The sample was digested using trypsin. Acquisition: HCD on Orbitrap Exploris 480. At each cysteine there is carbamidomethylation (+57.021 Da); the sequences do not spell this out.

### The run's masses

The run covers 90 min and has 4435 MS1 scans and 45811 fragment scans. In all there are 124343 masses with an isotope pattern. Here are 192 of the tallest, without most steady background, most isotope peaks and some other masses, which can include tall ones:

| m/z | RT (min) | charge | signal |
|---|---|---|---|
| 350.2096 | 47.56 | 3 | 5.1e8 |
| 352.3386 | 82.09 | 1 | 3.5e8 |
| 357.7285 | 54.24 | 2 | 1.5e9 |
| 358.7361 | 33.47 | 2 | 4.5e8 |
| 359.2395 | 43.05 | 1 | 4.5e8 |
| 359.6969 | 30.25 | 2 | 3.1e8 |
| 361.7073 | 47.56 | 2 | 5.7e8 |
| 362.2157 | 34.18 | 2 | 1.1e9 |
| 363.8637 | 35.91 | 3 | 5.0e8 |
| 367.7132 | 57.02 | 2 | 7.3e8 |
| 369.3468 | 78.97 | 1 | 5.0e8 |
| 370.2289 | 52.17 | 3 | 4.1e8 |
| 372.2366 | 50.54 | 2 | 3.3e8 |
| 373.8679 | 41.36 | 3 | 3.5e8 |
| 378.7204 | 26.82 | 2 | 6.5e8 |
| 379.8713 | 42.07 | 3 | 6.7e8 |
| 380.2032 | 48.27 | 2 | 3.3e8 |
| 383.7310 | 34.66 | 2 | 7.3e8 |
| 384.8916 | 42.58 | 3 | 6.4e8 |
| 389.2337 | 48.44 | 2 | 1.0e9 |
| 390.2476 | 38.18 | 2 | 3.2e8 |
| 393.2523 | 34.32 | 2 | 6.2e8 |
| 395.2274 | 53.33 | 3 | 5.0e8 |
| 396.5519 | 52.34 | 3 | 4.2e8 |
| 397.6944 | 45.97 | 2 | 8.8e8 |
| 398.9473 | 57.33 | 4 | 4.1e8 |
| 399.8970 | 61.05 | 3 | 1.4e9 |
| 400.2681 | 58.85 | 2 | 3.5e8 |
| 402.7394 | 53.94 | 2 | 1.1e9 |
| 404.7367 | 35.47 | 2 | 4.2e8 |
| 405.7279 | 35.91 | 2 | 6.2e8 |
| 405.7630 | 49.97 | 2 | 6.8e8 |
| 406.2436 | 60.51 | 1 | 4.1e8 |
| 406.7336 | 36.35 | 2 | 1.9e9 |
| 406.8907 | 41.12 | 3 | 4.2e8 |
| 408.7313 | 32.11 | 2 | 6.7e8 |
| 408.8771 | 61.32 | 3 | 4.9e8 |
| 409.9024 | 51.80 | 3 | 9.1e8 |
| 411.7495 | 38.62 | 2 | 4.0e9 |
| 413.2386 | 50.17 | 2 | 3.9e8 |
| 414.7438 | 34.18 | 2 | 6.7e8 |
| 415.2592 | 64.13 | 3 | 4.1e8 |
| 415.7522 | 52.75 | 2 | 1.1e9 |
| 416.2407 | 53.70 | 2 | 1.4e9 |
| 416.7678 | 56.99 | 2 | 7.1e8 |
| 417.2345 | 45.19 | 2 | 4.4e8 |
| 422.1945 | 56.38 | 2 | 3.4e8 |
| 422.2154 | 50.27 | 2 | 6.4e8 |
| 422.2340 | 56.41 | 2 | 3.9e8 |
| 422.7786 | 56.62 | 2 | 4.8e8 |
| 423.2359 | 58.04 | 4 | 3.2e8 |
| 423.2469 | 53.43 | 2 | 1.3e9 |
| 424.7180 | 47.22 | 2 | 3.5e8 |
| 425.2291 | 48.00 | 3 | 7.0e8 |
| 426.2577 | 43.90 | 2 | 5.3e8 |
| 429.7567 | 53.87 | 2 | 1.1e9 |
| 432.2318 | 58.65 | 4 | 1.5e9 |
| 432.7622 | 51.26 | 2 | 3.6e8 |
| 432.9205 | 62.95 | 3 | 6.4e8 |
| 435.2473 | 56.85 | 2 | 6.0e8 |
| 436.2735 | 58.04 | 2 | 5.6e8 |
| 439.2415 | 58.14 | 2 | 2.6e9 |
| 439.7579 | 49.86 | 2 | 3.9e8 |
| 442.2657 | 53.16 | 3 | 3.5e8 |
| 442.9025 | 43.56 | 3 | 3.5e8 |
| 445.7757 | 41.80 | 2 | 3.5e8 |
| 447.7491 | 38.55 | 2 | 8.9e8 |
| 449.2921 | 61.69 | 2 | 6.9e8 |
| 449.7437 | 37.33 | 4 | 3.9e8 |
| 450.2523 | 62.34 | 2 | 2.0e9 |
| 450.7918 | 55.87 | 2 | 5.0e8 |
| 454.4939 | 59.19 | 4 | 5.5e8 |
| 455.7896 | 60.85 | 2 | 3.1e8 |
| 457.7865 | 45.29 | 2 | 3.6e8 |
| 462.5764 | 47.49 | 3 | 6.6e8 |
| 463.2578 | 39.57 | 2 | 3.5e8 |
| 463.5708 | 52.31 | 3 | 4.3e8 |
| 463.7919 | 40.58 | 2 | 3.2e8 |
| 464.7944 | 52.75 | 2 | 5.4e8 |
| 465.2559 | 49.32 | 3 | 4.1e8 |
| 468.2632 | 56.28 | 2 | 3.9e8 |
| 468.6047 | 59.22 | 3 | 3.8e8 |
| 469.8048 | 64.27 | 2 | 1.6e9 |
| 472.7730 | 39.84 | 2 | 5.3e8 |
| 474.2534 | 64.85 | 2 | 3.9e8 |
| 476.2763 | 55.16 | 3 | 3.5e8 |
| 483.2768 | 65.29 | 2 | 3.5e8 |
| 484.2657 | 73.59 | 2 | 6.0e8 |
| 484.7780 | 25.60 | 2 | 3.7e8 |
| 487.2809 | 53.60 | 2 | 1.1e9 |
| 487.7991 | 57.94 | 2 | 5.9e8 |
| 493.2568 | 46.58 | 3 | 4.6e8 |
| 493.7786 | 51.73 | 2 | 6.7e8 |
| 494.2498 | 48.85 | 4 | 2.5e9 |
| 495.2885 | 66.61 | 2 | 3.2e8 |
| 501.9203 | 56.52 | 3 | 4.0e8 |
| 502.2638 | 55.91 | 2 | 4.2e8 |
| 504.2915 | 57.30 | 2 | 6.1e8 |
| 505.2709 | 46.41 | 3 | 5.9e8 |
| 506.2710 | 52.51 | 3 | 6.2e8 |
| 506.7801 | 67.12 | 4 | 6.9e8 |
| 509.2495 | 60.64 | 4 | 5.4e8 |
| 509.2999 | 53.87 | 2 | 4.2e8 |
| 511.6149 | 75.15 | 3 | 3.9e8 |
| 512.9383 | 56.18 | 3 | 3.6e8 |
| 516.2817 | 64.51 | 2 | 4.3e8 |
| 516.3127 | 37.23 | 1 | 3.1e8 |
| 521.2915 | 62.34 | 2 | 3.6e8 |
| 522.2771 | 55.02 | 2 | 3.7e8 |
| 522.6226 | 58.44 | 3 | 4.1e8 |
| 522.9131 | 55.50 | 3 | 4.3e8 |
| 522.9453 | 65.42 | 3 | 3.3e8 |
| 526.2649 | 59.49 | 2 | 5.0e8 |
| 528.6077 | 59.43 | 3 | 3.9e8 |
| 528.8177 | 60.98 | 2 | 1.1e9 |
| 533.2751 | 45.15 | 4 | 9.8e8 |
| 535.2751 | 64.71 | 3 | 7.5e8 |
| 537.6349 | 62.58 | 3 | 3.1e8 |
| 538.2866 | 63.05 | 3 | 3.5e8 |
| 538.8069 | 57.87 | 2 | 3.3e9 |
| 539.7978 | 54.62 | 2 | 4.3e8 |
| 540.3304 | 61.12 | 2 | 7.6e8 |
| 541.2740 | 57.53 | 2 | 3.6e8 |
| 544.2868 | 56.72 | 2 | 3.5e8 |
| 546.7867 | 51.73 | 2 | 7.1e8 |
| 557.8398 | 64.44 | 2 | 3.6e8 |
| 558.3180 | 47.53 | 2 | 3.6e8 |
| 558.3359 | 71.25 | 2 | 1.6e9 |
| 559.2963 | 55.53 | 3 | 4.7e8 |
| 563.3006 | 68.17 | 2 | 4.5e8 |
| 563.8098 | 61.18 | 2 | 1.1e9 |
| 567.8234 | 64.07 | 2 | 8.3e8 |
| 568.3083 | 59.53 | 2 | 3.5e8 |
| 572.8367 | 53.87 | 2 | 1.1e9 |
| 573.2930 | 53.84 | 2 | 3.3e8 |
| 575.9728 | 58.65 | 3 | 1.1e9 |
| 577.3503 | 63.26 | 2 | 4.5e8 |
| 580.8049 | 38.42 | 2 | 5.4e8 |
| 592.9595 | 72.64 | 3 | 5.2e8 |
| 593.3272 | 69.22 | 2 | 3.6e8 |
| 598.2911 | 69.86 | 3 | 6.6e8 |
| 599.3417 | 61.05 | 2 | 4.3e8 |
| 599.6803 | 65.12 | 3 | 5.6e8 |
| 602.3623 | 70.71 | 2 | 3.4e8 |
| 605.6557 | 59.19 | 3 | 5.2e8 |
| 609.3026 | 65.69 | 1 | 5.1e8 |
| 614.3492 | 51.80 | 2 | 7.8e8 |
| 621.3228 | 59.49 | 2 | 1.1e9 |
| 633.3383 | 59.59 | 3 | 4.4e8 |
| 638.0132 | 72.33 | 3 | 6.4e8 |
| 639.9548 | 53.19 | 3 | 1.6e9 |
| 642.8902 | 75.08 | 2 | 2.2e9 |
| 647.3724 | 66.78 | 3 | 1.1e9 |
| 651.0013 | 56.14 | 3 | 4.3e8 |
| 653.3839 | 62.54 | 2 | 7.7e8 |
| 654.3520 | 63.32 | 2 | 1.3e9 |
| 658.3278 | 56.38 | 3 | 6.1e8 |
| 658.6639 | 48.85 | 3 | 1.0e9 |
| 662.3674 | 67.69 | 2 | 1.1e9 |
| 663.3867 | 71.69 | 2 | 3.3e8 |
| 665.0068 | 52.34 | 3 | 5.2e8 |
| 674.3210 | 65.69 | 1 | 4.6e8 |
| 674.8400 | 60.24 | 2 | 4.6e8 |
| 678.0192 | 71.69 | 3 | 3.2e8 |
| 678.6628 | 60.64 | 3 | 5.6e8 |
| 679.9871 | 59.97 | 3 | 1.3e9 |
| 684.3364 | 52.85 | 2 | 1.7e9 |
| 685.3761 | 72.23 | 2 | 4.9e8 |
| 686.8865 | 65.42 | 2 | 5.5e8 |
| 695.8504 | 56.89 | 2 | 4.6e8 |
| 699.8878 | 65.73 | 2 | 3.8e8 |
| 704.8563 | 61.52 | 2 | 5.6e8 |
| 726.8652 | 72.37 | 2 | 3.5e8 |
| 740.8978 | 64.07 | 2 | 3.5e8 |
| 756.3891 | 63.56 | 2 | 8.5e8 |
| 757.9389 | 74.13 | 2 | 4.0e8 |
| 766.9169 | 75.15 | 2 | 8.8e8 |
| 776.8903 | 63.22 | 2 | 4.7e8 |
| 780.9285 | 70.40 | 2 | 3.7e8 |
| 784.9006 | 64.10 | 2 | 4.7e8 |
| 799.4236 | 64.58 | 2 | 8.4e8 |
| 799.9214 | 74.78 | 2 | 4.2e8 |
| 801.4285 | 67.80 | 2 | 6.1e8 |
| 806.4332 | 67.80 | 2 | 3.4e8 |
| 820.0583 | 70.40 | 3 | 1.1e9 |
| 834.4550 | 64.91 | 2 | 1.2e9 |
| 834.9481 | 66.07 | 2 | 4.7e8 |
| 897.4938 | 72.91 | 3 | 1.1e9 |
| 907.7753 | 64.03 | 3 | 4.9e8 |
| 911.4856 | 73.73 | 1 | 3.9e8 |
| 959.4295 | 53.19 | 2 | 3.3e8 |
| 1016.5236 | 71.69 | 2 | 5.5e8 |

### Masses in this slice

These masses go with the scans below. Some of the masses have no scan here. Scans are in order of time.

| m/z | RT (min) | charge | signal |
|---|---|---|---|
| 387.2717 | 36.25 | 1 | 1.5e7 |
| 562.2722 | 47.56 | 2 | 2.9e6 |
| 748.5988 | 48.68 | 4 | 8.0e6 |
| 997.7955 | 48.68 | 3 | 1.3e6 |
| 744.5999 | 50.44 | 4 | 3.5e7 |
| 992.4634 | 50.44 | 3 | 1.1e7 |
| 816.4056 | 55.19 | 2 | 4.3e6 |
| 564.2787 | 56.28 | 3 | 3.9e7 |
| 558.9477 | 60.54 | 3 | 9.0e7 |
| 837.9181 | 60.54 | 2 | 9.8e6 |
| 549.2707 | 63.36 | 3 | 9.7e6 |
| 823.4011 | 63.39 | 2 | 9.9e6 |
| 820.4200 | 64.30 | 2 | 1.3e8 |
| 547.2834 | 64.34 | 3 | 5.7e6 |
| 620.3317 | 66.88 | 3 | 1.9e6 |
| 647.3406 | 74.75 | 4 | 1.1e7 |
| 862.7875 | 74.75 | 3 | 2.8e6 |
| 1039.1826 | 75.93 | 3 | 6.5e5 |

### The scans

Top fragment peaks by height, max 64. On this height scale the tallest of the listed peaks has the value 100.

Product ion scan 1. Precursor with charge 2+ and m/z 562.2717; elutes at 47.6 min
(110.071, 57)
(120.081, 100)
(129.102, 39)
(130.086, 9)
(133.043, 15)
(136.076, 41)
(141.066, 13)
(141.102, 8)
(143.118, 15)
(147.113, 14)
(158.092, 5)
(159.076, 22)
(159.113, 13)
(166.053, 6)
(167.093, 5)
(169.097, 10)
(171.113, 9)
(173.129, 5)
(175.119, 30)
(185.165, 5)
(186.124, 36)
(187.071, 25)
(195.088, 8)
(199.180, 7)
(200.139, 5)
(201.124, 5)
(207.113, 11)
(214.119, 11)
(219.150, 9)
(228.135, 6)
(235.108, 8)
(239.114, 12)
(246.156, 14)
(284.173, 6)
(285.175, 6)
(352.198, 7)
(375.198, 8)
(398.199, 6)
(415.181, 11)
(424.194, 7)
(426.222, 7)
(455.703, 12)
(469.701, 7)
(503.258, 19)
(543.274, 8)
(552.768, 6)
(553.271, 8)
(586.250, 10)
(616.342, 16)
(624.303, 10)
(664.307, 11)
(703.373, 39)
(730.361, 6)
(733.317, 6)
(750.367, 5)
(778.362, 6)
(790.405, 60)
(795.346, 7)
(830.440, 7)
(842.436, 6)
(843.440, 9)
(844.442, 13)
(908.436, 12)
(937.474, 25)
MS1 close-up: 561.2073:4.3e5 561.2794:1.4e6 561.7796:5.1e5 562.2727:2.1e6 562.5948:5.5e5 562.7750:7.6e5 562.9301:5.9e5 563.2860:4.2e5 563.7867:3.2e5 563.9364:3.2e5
Peak labels:
y1 175.119
y2 246.156
y3 375.198
y4 503.258
y5 616.342
y6 703.373
y7 790.405
y8 937.474
b2 187.071
y1-NH3 158.092
a2 159.076
precursor-H2O++ 553.271
immonium F 120.081
Top candidate: GEFSSLQEAR
Conf.: 99%
Alternative assignments: none close

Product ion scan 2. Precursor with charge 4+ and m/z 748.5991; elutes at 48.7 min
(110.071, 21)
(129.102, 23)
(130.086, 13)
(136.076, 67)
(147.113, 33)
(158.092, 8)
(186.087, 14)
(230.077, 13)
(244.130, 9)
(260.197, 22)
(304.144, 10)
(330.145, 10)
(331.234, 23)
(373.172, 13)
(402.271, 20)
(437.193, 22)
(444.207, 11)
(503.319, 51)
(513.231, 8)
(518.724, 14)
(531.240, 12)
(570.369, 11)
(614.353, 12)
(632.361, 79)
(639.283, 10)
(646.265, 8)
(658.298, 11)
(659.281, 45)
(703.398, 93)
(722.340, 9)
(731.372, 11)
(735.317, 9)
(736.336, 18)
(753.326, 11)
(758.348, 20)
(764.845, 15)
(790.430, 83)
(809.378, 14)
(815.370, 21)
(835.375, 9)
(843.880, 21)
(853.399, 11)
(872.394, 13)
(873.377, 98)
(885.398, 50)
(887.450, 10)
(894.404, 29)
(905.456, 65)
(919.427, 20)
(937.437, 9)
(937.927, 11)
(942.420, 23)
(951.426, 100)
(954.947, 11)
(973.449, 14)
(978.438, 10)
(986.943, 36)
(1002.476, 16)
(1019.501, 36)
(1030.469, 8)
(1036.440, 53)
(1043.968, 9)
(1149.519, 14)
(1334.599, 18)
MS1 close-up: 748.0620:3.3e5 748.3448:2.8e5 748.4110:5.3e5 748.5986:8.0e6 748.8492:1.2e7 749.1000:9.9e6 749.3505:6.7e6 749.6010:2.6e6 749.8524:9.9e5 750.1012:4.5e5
Peak labels:
y1 147.113
y2 260.197
y3 331.234
y4 402.271
y5 503.319
y6 632.361
y7 703.398
y8 790.430
y9 905.456
y10 1019.501
b2 304.144
b5 659.281
b5++ 330.145
b6 758.348
b7 873.377
b7++ 437.193
b8 1036.440
b8++ 518.724
b9 1149.519
b11 1334.599
b12++ 736.336
b13++ 764.845
b14++ 815.370
b15++ 843.880
b16++ 894.404
b17++ 951.426
b18++ 986.943
b18+++ 658.298
b19++ 1043.968
y1-H2O 129.102
y1-NH3 130.086
y6-H2O 614.353
y9-H2O 887.450
y10-NH3 1002.476
b7-CH4SO 809.378
b16-H2O++ 885.398
b17-H2O++ 942.420
b18-NH3++ 978.438
internal-NA-CO 158.092
internal-NA 186.087
internal-ND 230.077
internal-TAA 244.130
internal-AETA 373.172
immonium H 110.071
immonium Y 136.076
Top candidate: M(+15.99)RPEEVDYINAHGTGTNANDSAETAAIK
Conf.: 99%
Alternative assignments: none close

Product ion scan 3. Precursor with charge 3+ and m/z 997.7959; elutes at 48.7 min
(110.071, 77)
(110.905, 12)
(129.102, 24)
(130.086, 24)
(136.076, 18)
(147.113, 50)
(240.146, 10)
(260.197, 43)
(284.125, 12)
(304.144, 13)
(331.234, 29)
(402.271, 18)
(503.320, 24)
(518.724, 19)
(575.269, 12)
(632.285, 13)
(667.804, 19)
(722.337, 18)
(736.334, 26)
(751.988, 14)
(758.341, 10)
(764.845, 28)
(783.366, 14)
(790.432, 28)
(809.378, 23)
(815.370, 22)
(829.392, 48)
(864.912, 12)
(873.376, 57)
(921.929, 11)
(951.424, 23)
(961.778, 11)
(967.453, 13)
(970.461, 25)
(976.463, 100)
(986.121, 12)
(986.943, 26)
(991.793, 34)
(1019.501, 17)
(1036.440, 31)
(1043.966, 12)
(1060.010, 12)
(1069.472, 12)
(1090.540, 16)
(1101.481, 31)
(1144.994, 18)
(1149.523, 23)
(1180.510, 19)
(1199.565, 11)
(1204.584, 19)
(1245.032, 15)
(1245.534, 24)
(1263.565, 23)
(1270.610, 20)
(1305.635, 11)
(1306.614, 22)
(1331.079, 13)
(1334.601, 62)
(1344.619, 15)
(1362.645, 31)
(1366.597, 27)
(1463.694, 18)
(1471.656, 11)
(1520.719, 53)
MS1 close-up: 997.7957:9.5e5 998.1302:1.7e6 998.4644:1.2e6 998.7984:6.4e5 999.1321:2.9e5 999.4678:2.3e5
Same neutral mass as scan 2, at another charge and at about the same time. Shared peaks include that scan's b19++, y1, y2, y3, y4, y5, y8 and y10.
Peak labels:
y1 147.113
y2 260.197
y3 331.234
y4 402.271
y5 503.320
y8 790.432
y10 1019.501
y11 1090.540
y12 1204.584
y13 1305.635
y14 1362.645
y15 1463.694
y16 1520.719
y17++ 829.392
y18++ 864.912
y19++ 921.929
y21++ 1060.010
y26++ 1344.619
b2 304.144
b7 873.376
b8 1036.440
b8++ 518.724
b9 1149.523
b9++ 575.269
b10 1263.565
b10++ 632.285
b11 1334.601
b11++ 667.804
b12 1471.656
b12++ 736.334
b13++ 764.845
b14++ 815.370
b17++ 951.424
b18++ 986.943
b19++ 1043.966
b20++ 1101.481
b21++ 1144.994
b22++ 1180.510
b23++ 1245.032
b25++ 1331.079
b26++ 1366.597
y1-H2O 129.102
y1-NH3 130.086
b2-CH4SO 240.146
b7-CH4SO 809.378
b10-CH4SO 1199.565
b11-CH4SO 1270.610
a11 1306.614
precursor-CH4SO+++ 976.463
precursor-H2O+++ 991.793
immonium H 110.071
immonium Y 136.076
b23++ isotope 1245.534
Top candidate: M(+15.99)RPEEVDYINAHGTGTNANDSAETAAIK
Conf.: 99%
Alternative assignments: none close

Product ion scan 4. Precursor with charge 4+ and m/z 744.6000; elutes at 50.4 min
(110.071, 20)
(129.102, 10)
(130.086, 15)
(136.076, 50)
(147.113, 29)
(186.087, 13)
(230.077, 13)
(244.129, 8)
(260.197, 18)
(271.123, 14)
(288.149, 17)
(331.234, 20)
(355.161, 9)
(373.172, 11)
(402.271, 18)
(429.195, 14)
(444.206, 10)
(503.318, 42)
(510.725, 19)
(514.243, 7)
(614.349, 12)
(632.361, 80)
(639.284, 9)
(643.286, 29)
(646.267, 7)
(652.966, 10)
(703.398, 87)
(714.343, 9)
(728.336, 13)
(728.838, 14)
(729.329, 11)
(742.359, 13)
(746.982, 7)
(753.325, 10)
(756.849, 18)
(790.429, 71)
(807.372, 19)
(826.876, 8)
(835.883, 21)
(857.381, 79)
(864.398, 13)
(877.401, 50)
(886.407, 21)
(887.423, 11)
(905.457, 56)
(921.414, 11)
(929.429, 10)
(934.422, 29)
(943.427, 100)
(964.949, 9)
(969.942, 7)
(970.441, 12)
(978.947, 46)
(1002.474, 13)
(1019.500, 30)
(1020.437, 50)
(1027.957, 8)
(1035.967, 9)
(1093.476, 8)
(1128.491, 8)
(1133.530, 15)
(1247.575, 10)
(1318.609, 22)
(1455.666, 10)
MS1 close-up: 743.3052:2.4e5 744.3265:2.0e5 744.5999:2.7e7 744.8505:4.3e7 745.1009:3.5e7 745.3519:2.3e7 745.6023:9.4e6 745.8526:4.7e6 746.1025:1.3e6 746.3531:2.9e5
Compared with scan 3, this peptide measures about 15.99 Da lighter. Recurring here: scan 3's y1, y2, y3, y4, y5, y8 and y10. Shifted by that mass, divided by the ion's charge: that scan's b2 to 288.149, b7 to 857.381, b8 to 1020.437, b8++ to 510.725, b9 to 1133.530.
Peak labels:
y1 147.113
y2 260.197
y3 331.234
y4 402.271
y5 503.318
y6 632.361
y7 703.398
y8 790.429
y9 905.457
y10 1019.500
y25+++ 864.398
b2 288.149
b4 514.243
b5 643.286
b6 742.359
b7 857.381
b7++ 429.195
b8 1020.437
b8++ 510.725
b9 1133.530
b10 1247.575
b11 1318.609
b12 1455.666
b12++ 728.336
b13++ 756.849
b14++ 807.372
b15++ 835.883
b16++ 886.407
b17++ 943.427
b18++ 978.947
b18+++ 652.966
b19++ 1035.967
b20++ 1093.476
b20+++ 729.329
y1-H2O 129.102
y1-NH3 130.086
y6-H2O 614.349
y10-NH3 1002.474
b2-NH3 271.123
b15-H2O++ 826.876
b16-H2O++ 877.401
b17-H2O++ 934.422
b18-H2O++ 969.942
b18-NH3++ 970.441
b21-NH3++ 1128.491
internal-NA 186.087
internal-ND 230.077
internal-TAA 244.129
internal-AETA 373.172
immonium H 110.071
immonium Y 136.076
b12++ isotope 728.838
Top candidate: MRPEEVDYINAHGTGTNANDSAETAAIK
Conf.: 99%
Alternative assignments: none close

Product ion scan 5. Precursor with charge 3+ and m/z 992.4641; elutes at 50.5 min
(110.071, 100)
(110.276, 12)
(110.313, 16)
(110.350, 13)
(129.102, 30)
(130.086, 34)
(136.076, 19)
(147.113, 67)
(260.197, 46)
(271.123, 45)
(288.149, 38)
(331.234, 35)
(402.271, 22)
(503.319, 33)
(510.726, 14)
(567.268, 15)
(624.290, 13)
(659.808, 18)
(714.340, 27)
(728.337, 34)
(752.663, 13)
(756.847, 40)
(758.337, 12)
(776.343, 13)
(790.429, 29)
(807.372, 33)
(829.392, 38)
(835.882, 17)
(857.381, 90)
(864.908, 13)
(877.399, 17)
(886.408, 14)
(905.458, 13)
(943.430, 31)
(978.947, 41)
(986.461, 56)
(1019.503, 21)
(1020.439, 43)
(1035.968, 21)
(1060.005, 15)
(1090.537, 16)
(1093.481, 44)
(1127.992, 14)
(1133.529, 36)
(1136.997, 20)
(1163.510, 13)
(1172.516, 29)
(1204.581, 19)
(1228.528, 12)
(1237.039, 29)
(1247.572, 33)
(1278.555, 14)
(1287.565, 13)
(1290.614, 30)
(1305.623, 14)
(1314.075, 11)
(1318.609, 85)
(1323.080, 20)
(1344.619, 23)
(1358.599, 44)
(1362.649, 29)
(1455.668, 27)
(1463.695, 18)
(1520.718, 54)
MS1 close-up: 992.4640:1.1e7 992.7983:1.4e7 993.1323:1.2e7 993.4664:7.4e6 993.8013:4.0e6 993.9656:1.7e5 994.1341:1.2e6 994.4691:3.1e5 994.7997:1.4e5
The same neutral mass as scan 4, in a different charge state and at about the same time. Recurring here: scan 4's y1, y2, y3, y4, y5, y8, y9 and y10.
Peak labels:
y1 147.113
y2 260.197
y3 331.234
y4 402.271
y5 503.319
y8 790.429
y9 905.458
y10 1019.503
y11 1090.537
y12 1204.581
y13 1305.623
y14 1362.649
y15 1463.695
y16 1520.718
y17++ 829.392
y18++ 864.908
y21++ 1060.005
y26++ 1344.619
b2 288.149
b7 857.381
b8 1020.439
b8++ 510.726
b9 1133.529
b9++ 567.268
b10 1247.572
b10++ 624.290
b11 1318.609
b11++ 659.808
b12 1455.668
b12++ 728.337
b13++ 756.847
b14++ 807.372
b15++ 835.882
b16++ 886.408
b17++ 943.430
b18++ 978.947
b19++ 1035.968
b20++ 1093.481
b21++ 1136.997
b22++ 1172.516
b23++ 1237.039
b24++ 1287.565
b25++ 1323.080
b26++ 1358.599
y1-H2O 129.102
y1-NH3 130.086
b2-NH3 271.123
b16-H2O++ 877.399
b21-H2O++ 1127.992
b22-H2O++ 1163.510
b23-NH3++ 1228.528
b24-H2O++ 1278.555
b25-H2O++ 1314.075
a11 1290.614
precursor-H2O+++ 986.461
immonium H 110.071
immonium Y 136.076
Top candidate: MRPEEVDYINAHGTGTNANDSAETAAIK
Conf.: 99%
Alternative assignments: none close

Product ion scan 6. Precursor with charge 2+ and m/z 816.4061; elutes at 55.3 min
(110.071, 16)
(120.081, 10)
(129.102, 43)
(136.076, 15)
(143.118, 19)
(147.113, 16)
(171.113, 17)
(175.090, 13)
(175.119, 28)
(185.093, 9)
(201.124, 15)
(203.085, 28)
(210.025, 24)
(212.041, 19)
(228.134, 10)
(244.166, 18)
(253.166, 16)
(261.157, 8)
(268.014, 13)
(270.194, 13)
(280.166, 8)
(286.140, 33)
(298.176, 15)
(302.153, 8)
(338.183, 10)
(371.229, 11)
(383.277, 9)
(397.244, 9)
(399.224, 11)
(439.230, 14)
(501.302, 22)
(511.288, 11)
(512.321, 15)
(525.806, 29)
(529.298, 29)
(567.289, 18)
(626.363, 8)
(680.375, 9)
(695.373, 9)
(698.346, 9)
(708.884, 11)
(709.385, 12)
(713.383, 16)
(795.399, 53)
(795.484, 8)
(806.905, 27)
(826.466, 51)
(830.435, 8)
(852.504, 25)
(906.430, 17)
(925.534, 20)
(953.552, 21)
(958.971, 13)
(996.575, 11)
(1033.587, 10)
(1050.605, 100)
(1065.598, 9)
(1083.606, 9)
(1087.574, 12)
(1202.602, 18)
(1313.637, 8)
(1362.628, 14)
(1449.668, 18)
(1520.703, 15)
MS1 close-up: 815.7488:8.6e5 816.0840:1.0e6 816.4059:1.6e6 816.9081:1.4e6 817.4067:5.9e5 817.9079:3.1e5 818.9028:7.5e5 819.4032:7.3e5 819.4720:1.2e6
Peak labels:
y1 147.113
y2 261.157
y7 830.435
y10 1087.574
y11 1202.602
b2 203.085
b3 302.153
y1-H2O 129.102
y12-NH3 1313.637
a2 175.090
Top candidate: MAVQDSGLNLDQVNK
Conf.: 90%
Alternative assignments: none close

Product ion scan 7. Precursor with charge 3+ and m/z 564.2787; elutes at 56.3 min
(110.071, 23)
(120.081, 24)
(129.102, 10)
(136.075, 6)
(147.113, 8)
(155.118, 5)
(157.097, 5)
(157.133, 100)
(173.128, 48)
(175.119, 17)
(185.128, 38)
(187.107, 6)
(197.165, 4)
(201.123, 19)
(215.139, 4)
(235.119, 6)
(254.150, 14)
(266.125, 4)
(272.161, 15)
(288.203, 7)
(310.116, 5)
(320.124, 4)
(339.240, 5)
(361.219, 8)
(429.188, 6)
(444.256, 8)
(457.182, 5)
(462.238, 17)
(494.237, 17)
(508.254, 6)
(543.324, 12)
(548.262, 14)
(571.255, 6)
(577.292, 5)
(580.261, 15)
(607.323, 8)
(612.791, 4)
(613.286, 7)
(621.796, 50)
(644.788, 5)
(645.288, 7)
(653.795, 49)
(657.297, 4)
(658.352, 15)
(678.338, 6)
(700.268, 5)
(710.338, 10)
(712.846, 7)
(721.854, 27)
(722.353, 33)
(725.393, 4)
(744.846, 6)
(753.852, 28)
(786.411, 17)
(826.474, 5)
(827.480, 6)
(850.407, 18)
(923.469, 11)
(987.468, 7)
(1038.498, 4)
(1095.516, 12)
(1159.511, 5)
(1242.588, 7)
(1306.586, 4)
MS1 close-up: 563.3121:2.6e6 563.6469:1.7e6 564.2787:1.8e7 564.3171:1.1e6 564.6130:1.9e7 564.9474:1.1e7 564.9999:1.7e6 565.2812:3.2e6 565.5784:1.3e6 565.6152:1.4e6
Peak labels:
y1 175.119
y3 361.219
y4 508.254
y5 607.323
y6 722.353
y7 850.407
y8 987.468
y8++ 494.237
y10 1159.511
y10++ 580.261
y11 1306.586
y11++ 653.795
y12++ 710.338
y13++ 753.852
b2 185.128
b3 272.161
y4-CH4SO 444.256
y5-CH4SO 543.324
y6-CH4SO 658.352
y7-CH4SO 786.411
y8-CH4SO 923.469
y8-CH4SO++ 462.238
y9-CH4SO 1038.498
y10-CH4SO 1095.516
y10-CH4SO++ 548.262
y10-H2O++ 571.255
y11-CH4SO 1242.588
y11-CH4SO++ 621.796
y11-H2O++ 644.788
y11-NH3++ 645.288
y12-CH4SO++ 678.338
y13-CH4SO++ 721.854
y13-H2O++ 744.846
b3-H2O 254.150
b12-NH3++ 657.297
a2 157.133
internal-LS-CO 173.128
internal-SV 187.107
internal-LS 201.123
internal-HQ 266.125
internal-GDH 310.116
internal-FGD 320.124
internal-FGDH 457.182
immonium H 110.071
immonium F 120.081
Top candidate: ALSIFGDHQDVM(+15.99)SVR
Conf.: 99%
Alternative assignments: none close

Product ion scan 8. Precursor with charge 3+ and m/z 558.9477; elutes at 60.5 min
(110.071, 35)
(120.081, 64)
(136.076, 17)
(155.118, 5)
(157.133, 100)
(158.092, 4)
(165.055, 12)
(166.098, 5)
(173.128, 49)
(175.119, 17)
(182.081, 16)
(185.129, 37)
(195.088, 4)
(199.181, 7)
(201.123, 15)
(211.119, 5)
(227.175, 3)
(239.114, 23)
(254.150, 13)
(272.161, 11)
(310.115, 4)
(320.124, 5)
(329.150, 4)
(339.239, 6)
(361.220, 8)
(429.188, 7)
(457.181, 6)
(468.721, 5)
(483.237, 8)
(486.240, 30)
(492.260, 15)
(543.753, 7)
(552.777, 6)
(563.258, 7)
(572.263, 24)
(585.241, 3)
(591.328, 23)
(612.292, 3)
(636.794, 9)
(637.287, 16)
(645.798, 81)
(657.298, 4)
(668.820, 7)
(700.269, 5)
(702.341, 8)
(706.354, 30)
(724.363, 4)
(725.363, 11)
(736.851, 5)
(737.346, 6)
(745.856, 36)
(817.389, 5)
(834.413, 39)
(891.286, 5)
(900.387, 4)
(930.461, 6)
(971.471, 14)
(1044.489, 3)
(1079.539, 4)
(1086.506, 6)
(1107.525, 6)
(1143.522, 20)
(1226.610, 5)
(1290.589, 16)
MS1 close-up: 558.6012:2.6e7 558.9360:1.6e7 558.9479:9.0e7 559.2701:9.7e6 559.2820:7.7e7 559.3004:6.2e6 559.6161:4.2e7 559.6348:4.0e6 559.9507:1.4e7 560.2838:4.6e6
Relative to scan 7, the neutral mass is about 15.99 Da lighter. The peaks in common include scan 7's b2, b3, y1 and y3. Moved by the same mass: scan 7's y4 to 492.260, y5 to 591.328, y6 to 706.354, y7 to 834.413, y8 to 971.471.
Peak labels:
y1 175.119
y3 361.220
y4 492.260
y5 591.328
y6 706.354
y7 834.413
y8 971.471
y8++ 486.240
y9 1086.506
y9++ 543.753
y10 1143.522
y10++ 572.263
y11 1290.589
y11++ 645.798
y12++ 702.341
y13++ 745.856
b2 185.129
b3 272.161
y1-NH3 158.092
y7-NH3 817.389
y10-H2O++ 563.258
y11-H2O++ 636.794
y11-NH3++ 637.287
y13-H2O++ 736.851
y13-NH3++ 737.346
b3-H2O 254.150
a2 157.133
internal-LS-CO 173.128
internal-LS 201.123
internal-GDH 310.115
internal-FGD 320.124
internal-FGDH 457.181
immonium H 110.071
immonium F 120.081
Top candidate: ALSIFGDHQDVMSVR
Conf.: 99%
Alternative assignments: none close

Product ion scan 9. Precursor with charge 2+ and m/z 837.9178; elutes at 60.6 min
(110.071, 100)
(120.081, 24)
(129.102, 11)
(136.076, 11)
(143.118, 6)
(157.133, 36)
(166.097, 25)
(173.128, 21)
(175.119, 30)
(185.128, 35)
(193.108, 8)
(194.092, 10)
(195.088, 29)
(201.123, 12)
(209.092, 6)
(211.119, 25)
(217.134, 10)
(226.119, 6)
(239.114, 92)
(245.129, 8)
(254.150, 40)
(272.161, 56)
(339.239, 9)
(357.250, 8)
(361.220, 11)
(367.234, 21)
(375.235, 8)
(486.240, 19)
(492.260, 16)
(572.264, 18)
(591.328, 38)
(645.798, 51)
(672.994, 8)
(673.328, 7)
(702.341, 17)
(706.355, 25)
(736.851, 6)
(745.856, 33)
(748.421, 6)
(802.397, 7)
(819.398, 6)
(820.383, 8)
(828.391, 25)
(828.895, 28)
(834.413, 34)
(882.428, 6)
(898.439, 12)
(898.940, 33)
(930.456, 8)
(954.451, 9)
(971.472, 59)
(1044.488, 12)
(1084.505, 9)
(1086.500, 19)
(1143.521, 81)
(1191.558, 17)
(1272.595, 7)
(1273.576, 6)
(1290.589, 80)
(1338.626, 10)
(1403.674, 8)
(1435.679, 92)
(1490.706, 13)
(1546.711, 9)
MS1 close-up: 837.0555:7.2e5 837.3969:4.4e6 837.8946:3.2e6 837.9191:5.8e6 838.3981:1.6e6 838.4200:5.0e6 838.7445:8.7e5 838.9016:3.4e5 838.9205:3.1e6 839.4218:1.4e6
The same neutral mass as scan 8, in a different charge state and at about the same time. Shared peaks include that scan's y8++, y9, y10, y10++, y11, y11++, y12++ and y13++.
Peak labels:
y1 175.119
y3 361.220
y4 492.260
y5 591.328
y6 706.355
y7 834.413
y8 971.472
y8++ 486.240
y9 1086.500
y10 1143.521
y10++ 572.264
y11 1290.589
y11++ 645.798
y12 1403.674
y12++ 702.341
y13 1490.706
y13++ 745.856
y14++ 802.397
b2 185.128
b3 272.161
b10 1084.505
y8-NH3 954.451
y13-H2O++ 736.851
b3-H2O 254.150
b4-H2O 367.234
a2 157.133
internal-LS-CO 173.128
internal-LS 201.123
immonium H 110.071
immonium F 120.081
Top candidate: ALSIFGDHQDVMSVR
Conf.: 99%
Alternative assignments: none close

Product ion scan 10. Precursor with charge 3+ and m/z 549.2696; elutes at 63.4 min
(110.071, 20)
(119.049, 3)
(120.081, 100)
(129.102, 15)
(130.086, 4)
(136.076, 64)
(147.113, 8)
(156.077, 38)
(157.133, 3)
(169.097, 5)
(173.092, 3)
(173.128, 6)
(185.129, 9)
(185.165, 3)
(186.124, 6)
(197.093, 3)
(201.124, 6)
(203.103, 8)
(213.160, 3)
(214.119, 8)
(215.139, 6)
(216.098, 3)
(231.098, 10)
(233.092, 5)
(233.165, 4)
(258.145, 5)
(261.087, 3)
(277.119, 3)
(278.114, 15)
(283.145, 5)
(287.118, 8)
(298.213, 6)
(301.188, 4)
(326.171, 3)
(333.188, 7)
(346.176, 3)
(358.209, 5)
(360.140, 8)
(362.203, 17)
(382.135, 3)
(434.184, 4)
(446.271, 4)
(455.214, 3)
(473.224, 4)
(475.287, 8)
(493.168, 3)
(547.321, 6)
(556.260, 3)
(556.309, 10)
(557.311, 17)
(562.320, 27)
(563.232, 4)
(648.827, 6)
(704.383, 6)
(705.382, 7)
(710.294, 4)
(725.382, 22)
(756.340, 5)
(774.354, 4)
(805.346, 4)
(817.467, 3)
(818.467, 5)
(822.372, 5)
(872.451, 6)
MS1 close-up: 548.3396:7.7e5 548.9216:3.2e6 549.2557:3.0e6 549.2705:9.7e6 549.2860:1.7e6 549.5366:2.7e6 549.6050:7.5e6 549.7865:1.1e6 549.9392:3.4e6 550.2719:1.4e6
Peak labels:
y1 147.113
y3 362.203
y4 475.287
y5 562.320
y6 725.382
y7 872.451
b2 231.098
b3 360.140
b4 473.224
b7 774.354
y1-H2O 129.102
y1-NH3 130.086
y2-NH3 258.145
y3-NH3++ 173.092
b4-H2O 455.214
b5-H2O 556.260
b7-H2O 756.340
a2 203.103
internal-SI-CO 173.128
internal-SI 201.124
internal-LT 215.139
internal-SQ 216.098
immonium F 120.081
immonium Y 136.076
Top candidate: TEELTEAFYSISQK
Conf.: 99%
Alternative assignments: none close

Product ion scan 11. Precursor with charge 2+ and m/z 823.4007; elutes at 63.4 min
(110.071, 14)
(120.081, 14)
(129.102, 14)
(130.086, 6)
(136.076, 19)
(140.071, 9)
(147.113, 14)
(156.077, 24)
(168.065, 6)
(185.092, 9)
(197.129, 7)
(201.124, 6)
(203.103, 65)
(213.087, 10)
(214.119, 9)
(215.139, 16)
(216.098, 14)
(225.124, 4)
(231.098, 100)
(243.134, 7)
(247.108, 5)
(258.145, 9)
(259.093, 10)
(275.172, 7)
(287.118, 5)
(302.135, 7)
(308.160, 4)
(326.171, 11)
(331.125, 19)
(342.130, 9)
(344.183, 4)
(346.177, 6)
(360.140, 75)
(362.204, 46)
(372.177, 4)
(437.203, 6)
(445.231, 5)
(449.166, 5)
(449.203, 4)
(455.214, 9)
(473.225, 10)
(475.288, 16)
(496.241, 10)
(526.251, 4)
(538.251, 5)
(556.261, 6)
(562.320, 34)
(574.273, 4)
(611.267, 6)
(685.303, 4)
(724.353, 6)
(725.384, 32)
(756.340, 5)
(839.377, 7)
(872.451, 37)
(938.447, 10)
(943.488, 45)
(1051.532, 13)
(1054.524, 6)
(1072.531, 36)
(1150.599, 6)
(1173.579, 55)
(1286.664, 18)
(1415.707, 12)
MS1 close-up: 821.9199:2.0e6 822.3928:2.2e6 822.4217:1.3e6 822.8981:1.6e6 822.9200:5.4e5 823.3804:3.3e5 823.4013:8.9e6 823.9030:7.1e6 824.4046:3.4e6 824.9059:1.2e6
Same neutral mass as scan 10, in a different charge state and at about the same time. Shared peaks include that scan's b3, b4, y1, y3, y4, y5, y6 and y7.
Peak labels:
y1 147.113
y2 275.172
y3 362.204
y4 475.288
y5 562.320
y6 725.384
y7 872.451
y8 943.488
y9 1072.531
y10 1173.579
y11 1286.664
y12 1415.707
b2 231.098
b3 360.140
b4 473.225
b5 574.273
y1-H2O 129.102
y1-NH3 130.086
y2-NH3 258.145
y9-H2O 1054.524
b2-H2O 213.087
b3-H2O 342.130
b4-H2O 455.214
b5-H2O 556.261
b6-H2O 685.303
b7-H2O 756.340
a2 203.103
a4 445.231
internal-LT-H2O 197.129
internal-SI 201.124
internal-LT 215.139
internal-SQ 216.098
internal-EL-H2O 225.124
internal-EL 243.134
internal-EE 259.093
internal-TEA 302.135
internal-ELT-H2O 326.171
internal-ELT 344.183
internal-EEL 372.177
internal-TEAF 449.203
immonium F 120.081
immonium Y 136.076
Top candidate: TEELTEAFYSISQK
Conf.: 99%
Alternative assignments: none close

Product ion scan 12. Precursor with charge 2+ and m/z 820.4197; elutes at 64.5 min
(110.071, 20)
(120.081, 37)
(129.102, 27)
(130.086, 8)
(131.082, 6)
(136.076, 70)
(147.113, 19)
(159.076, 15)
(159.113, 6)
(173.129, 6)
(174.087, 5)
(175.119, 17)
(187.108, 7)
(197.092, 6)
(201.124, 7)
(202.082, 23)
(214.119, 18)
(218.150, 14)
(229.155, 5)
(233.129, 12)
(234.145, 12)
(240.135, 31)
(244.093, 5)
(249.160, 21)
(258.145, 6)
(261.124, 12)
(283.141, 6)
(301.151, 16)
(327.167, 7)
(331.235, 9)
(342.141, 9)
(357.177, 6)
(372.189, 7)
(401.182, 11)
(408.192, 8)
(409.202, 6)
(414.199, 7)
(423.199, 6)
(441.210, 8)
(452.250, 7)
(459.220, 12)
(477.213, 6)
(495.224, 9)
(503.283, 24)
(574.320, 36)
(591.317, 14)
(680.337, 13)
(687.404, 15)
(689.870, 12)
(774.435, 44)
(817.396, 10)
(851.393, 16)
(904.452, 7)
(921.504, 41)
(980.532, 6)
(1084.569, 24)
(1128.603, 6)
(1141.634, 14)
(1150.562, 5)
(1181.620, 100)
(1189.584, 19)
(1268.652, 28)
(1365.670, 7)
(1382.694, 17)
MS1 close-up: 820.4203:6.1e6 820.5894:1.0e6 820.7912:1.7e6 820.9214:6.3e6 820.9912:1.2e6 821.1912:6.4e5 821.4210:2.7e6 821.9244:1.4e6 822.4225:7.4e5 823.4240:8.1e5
Peak labels:
y1 147.113
y2 218.150
y3 331.235
y5 503.283
y6 574.320
y7 687.404
y8 774.435
y9 921.504
y10 1084.569
y11 1181.620
y11++ 591.317
y12 1268.652
y13 1382.694
b2 159.076
b3 258.145
b4 372.189
b5 459.220
y1-H2O 129.102
y1-NH3 130.086
y2-NH3 201.124
y9-H2O++ 452.250
y13-NH3 1365.670
b3-H2O 240.135
b5-H2O 441.210
a2 131.082
internal-SV-CO 159.113
internal-NS-CO 174.087
internal-SV 187.108
internal-NS 202.082
internal-VN 214.119
internal-PY-CO 233.129
internal-AGD 244.093
internal-PY 261.124
internal-SVN-H2O 283.141
internal-SVN 301.151
internal-IAGD 357.177
internal-PYF 408.192
internal-SPYF 495.224
immonium F 120.081
immonium Y 136.076
Top candidate: ASVNSPYFSIAGDIAK
Conf.: 99%
Alternative assignments: none close

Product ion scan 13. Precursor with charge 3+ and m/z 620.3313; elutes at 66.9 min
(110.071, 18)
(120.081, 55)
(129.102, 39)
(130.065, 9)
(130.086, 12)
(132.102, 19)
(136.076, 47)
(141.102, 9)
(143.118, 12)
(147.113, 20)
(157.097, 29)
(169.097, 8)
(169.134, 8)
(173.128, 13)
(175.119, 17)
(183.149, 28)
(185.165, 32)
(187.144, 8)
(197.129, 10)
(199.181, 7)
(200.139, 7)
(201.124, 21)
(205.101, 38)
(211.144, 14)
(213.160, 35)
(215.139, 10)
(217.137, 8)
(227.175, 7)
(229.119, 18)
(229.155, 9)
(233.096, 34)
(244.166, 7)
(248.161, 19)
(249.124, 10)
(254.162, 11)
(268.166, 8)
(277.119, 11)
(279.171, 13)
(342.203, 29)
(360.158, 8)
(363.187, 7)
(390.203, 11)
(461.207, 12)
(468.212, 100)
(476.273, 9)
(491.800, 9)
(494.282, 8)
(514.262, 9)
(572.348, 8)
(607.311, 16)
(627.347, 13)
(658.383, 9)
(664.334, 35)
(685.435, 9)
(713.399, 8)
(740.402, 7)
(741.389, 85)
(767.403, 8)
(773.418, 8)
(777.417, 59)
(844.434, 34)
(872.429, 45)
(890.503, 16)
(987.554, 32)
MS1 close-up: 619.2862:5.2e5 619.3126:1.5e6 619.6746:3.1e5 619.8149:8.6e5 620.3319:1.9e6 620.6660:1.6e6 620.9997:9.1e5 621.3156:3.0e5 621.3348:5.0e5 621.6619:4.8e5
Peak labels:
y1 147.113
y2 248.161
y3 363.187
y4 476.273
y5 607.311
y7 777.417
y8 890.503
y9 987.554
y9++ 494.282
b4 514.262
b5 627.347
b6 741.389
b7 872.429
y1-H2O 129.102
y1-NH3 130.086
b2-NH3++ 120.081
b4-NH3++ 249.124
a6 713.399
a7 844.434
internal-PIG 268.166
internal-MLD 360.158
internal-MLDT 461.207
Top candidate: VREELNMPIGIMLDTK
Conf.: 98%
Alternative assignments: none close

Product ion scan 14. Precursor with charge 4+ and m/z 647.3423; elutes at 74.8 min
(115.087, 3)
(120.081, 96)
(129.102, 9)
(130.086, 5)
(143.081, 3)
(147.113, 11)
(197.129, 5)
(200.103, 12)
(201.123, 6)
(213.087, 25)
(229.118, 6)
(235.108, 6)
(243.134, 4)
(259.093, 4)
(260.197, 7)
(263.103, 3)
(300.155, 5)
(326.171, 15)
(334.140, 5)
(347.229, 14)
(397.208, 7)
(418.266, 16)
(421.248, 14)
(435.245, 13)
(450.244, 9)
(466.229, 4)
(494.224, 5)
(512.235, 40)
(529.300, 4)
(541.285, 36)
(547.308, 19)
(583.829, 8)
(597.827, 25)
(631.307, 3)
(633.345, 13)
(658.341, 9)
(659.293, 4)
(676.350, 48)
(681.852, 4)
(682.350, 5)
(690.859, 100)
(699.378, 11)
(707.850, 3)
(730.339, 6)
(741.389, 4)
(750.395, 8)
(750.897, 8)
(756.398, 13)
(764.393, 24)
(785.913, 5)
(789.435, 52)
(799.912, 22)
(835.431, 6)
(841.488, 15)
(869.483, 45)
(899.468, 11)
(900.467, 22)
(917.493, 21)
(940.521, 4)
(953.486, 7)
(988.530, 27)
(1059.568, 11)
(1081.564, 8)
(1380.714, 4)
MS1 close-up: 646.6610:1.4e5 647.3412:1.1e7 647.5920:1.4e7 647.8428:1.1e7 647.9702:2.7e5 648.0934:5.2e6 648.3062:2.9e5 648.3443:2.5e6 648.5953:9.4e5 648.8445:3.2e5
Peak labels:
y1 147.113
y2 260.197
y3 347.229
y4 418.266
y5 547.308
y6 676.350
y7 789.435
y8 917.493
y9 988.530
y10 1059.568
b6 699.378
b7 756.398
b8 869.483
b8++ 435.245
b10 1081.564
b10++ 541.285
b11++ 597.827
b12++ 633.345
b13 1380.714
b13++ 690.859
b14++ 764.393
b15++ 799.912
b16++ 835.431
b17++ 899.468
y1-H2O 129.102
y1-NH3 130.086
y4-NH3++ 201.123
y5-H2O 529.300
y6-H2O 658.341
y8-NH3 900.467
y8-H2O++ 450.244
b6-NH3 682.350
b13-H2O++ 681.852
a8 841.488
internal-AA-CO 115.087
internal-AA 143.081
internal-AQ 200.103
internal-PD 213.087
internal-LD 229.118
internal-DF-CO 235.108
internal-EL 243.134
internal-EE 259.093
internal-DF 263.103
internal-GEL 300.155
internal-LPD 326.171
internal-ADF 334.140
internal-PDLA 397.208
internal-PDLAD 512.235
immonium F 120.081
Top candidate: KRGELDGLPDLADFAAQLEEASLK
Conf.: 99%
Alternative assignments: none close

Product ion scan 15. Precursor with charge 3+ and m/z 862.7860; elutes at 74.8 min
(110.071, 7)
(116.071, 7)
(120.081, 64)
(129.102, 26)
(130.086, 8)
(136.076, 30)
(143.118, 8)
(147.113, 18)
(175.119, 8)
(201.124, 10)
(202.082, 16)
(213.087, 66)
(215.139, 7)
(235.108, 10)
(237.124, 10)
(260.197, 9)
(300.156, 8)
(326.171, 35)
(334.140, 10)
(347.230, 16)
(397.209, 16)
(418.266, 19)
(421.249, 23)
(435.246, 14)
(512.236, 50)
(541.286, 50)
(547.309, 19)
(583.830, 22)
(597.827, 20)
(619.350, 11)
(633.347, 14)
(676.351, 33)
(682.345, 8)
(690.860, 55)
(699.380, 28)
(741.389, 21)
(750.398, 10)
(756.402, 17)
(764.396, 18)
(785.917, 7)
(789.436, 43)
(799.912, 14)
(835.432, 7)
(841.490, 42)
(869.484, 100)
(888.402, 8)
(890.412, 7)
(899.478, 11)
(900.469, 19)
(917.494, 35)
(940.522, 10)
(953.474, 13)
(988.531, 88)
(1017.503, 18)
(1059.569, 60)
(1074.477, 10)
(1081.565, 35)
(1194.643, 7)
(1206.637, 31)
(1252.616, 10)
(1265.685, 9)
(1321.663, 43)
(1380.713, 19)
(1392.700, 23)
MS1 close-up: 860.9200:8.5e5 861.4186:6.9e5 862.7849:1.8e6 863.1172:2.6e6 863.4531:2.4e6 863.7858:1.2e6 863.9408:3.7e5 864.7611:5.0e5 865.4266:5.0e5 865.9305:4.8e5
The same neutral mass as scan 14, in a different charge state and at about the same time. The peaks in common include that scan's y3, y4, y5, y6, y7, y8, y9 and y10.
Peak labels:
y1 147.113
y2 260.197
y3 347.230
y4 418.266
y5 547.309
y6 676.351
y7 789.436
y8 917.494
y9 988.531
y10 1059.569
y11 1206.637
y12 1321.663
y13 1392.700
b6 699.380
b7 756.402
b8 869.484
b8++ 435.246
b10 1081.565
b10++ 541.286
b11 1194.643
b11++ 597.827
b12 1265.685
b12++ 633.347
b13 1380.713
b13++ 690.860
b14++ 764.396
b15++ 799.912
b16++ 835.432
y1-H2O 129.102
y1-NH3 130.086
y4-NH3++ 201.124
y8-NH3 900.469
a8 841.490
internal-PD 213.087
internal-GEL 300.156
internal-LPD 326.171
internal-ADF 334.140
internal-PDLA 397.209
internal-PDLAD 512.236
immonium F 120.081
Top candidate: KRGELDGLPDLADFAAQLEEASLK
Conf.: 99%
Alternative assignments: none close

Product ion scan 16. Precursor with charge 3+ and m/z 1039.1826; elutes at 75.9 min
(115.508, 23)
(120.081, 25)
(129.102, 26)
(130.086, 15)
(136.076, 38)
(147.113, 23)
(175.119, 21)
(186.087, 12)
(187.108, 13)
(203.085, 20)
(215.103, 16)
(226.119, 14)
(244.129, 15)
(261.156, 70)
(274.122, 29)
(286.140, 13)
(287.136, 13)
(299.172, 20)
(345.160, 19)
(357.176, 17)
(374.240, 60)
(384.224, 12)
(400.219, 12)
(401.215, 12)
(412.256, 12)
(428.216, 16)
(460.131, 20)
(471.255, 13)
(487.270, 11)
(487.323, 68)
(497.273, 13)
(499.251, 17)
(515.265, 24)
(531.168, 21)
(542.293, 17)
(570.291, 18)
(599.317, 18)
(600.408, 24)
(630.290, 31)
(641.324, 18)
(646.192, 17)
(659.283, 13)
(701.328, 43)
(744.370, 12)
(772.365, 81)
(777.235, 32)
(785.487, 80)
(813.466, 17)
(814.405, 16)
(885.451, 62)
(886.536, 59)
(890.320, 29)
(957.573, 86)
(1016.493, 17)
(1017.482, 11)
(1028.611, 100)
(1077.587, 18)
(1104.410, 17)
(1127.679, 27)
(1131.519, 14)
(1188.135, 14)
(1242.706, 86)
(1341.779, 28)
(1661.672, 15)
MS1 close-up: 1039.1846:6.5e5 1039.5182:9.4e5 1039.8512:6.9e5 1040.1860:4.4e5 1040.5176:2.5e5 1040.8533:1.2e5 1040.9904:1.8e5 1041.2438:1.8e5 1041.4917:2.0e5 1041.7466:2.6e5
Peak labels:
y1 147.113
y2 261.156
y3 374.240
y4 487.323
y5 600.408
y7 785.487
y8 886.536
y9 957.573
y10 1028.611
y11 1127.679
y12 1242.706
y13 1341.779
b2 203.085
b3 274.122
b4 345.160
b6 515.265
b7 630.290
b8 701.328
b9 772.365
b10 885.451
b11 1016.493
b12 1131.519
b17 1661.672
y1-H2O 129.102
y1-NH3 130.086
y2-NH3 244.129
a6 487.270
a9 744.370
internal-AN 186.087
internal-VD-CO 187.108
internal-VD 215.103
internal-GLD 286.140
internal-TGQ 287.136
internal-GQI 299.172
internal-AGLD 357.176
internal-TGQI 400.219
internal-GQIL 412.256
internal-NDDD 460.131
Top candidate: AMAAGLDAAIMDANDDDLVDVAATGQILLNK
Conf.: 99%
Alternative assignments: none close

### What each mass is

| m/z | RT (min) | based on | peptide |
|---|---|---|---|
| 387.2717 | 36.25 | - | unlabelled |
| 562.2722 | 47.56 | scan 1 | GEFSSLQEAR |
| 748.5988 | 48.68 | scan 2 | M(+15.99)RPEEVDYINAHGTGTNANDSAETAAIK |
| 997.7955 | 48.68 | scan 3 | M(+15.99)RPEEVDYINAHGTGTNANDSAETAAIK |
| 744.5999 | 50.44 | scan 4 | MRPEEVDYINAHGTGTNANDSAETAAIK |
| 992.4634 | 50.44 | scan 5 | MRPEEVDYINAHGTGTNANDSAETAAIK |
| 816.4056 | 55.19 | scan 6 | MAVQDSGLNLDQVNK |
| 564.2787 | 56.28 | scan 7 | ALSIFGDHQDVM(+15.99)SVR |
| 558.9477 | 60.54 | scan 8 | ALSIFGDHQDVMSVR |
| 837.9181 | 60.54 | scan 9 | ALSIFGDHQDVMSVR |
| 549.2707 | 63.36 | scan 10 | TEELTEAFYSISQK |
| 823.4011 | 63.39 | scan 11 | TEELTEAFYSISQK |
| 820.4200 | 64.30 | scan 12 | ASVNSPYFSIAGDIAK |
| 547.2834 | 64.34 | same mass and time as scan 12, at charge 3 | ASVNSPYFSIAGDIAK |
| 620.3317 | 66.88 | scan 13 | VREELNMPIGIMLDTK |
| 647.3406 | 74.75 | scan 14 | KRGELDGLPDLADFAAQLEEASLK |
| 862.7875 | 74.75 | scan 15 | KRGELDGLPDLADFAAQLEEASLK |
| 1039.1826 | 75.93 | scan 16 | AMAAGLDAAIMDANDDDLVDVAATGQILLNK |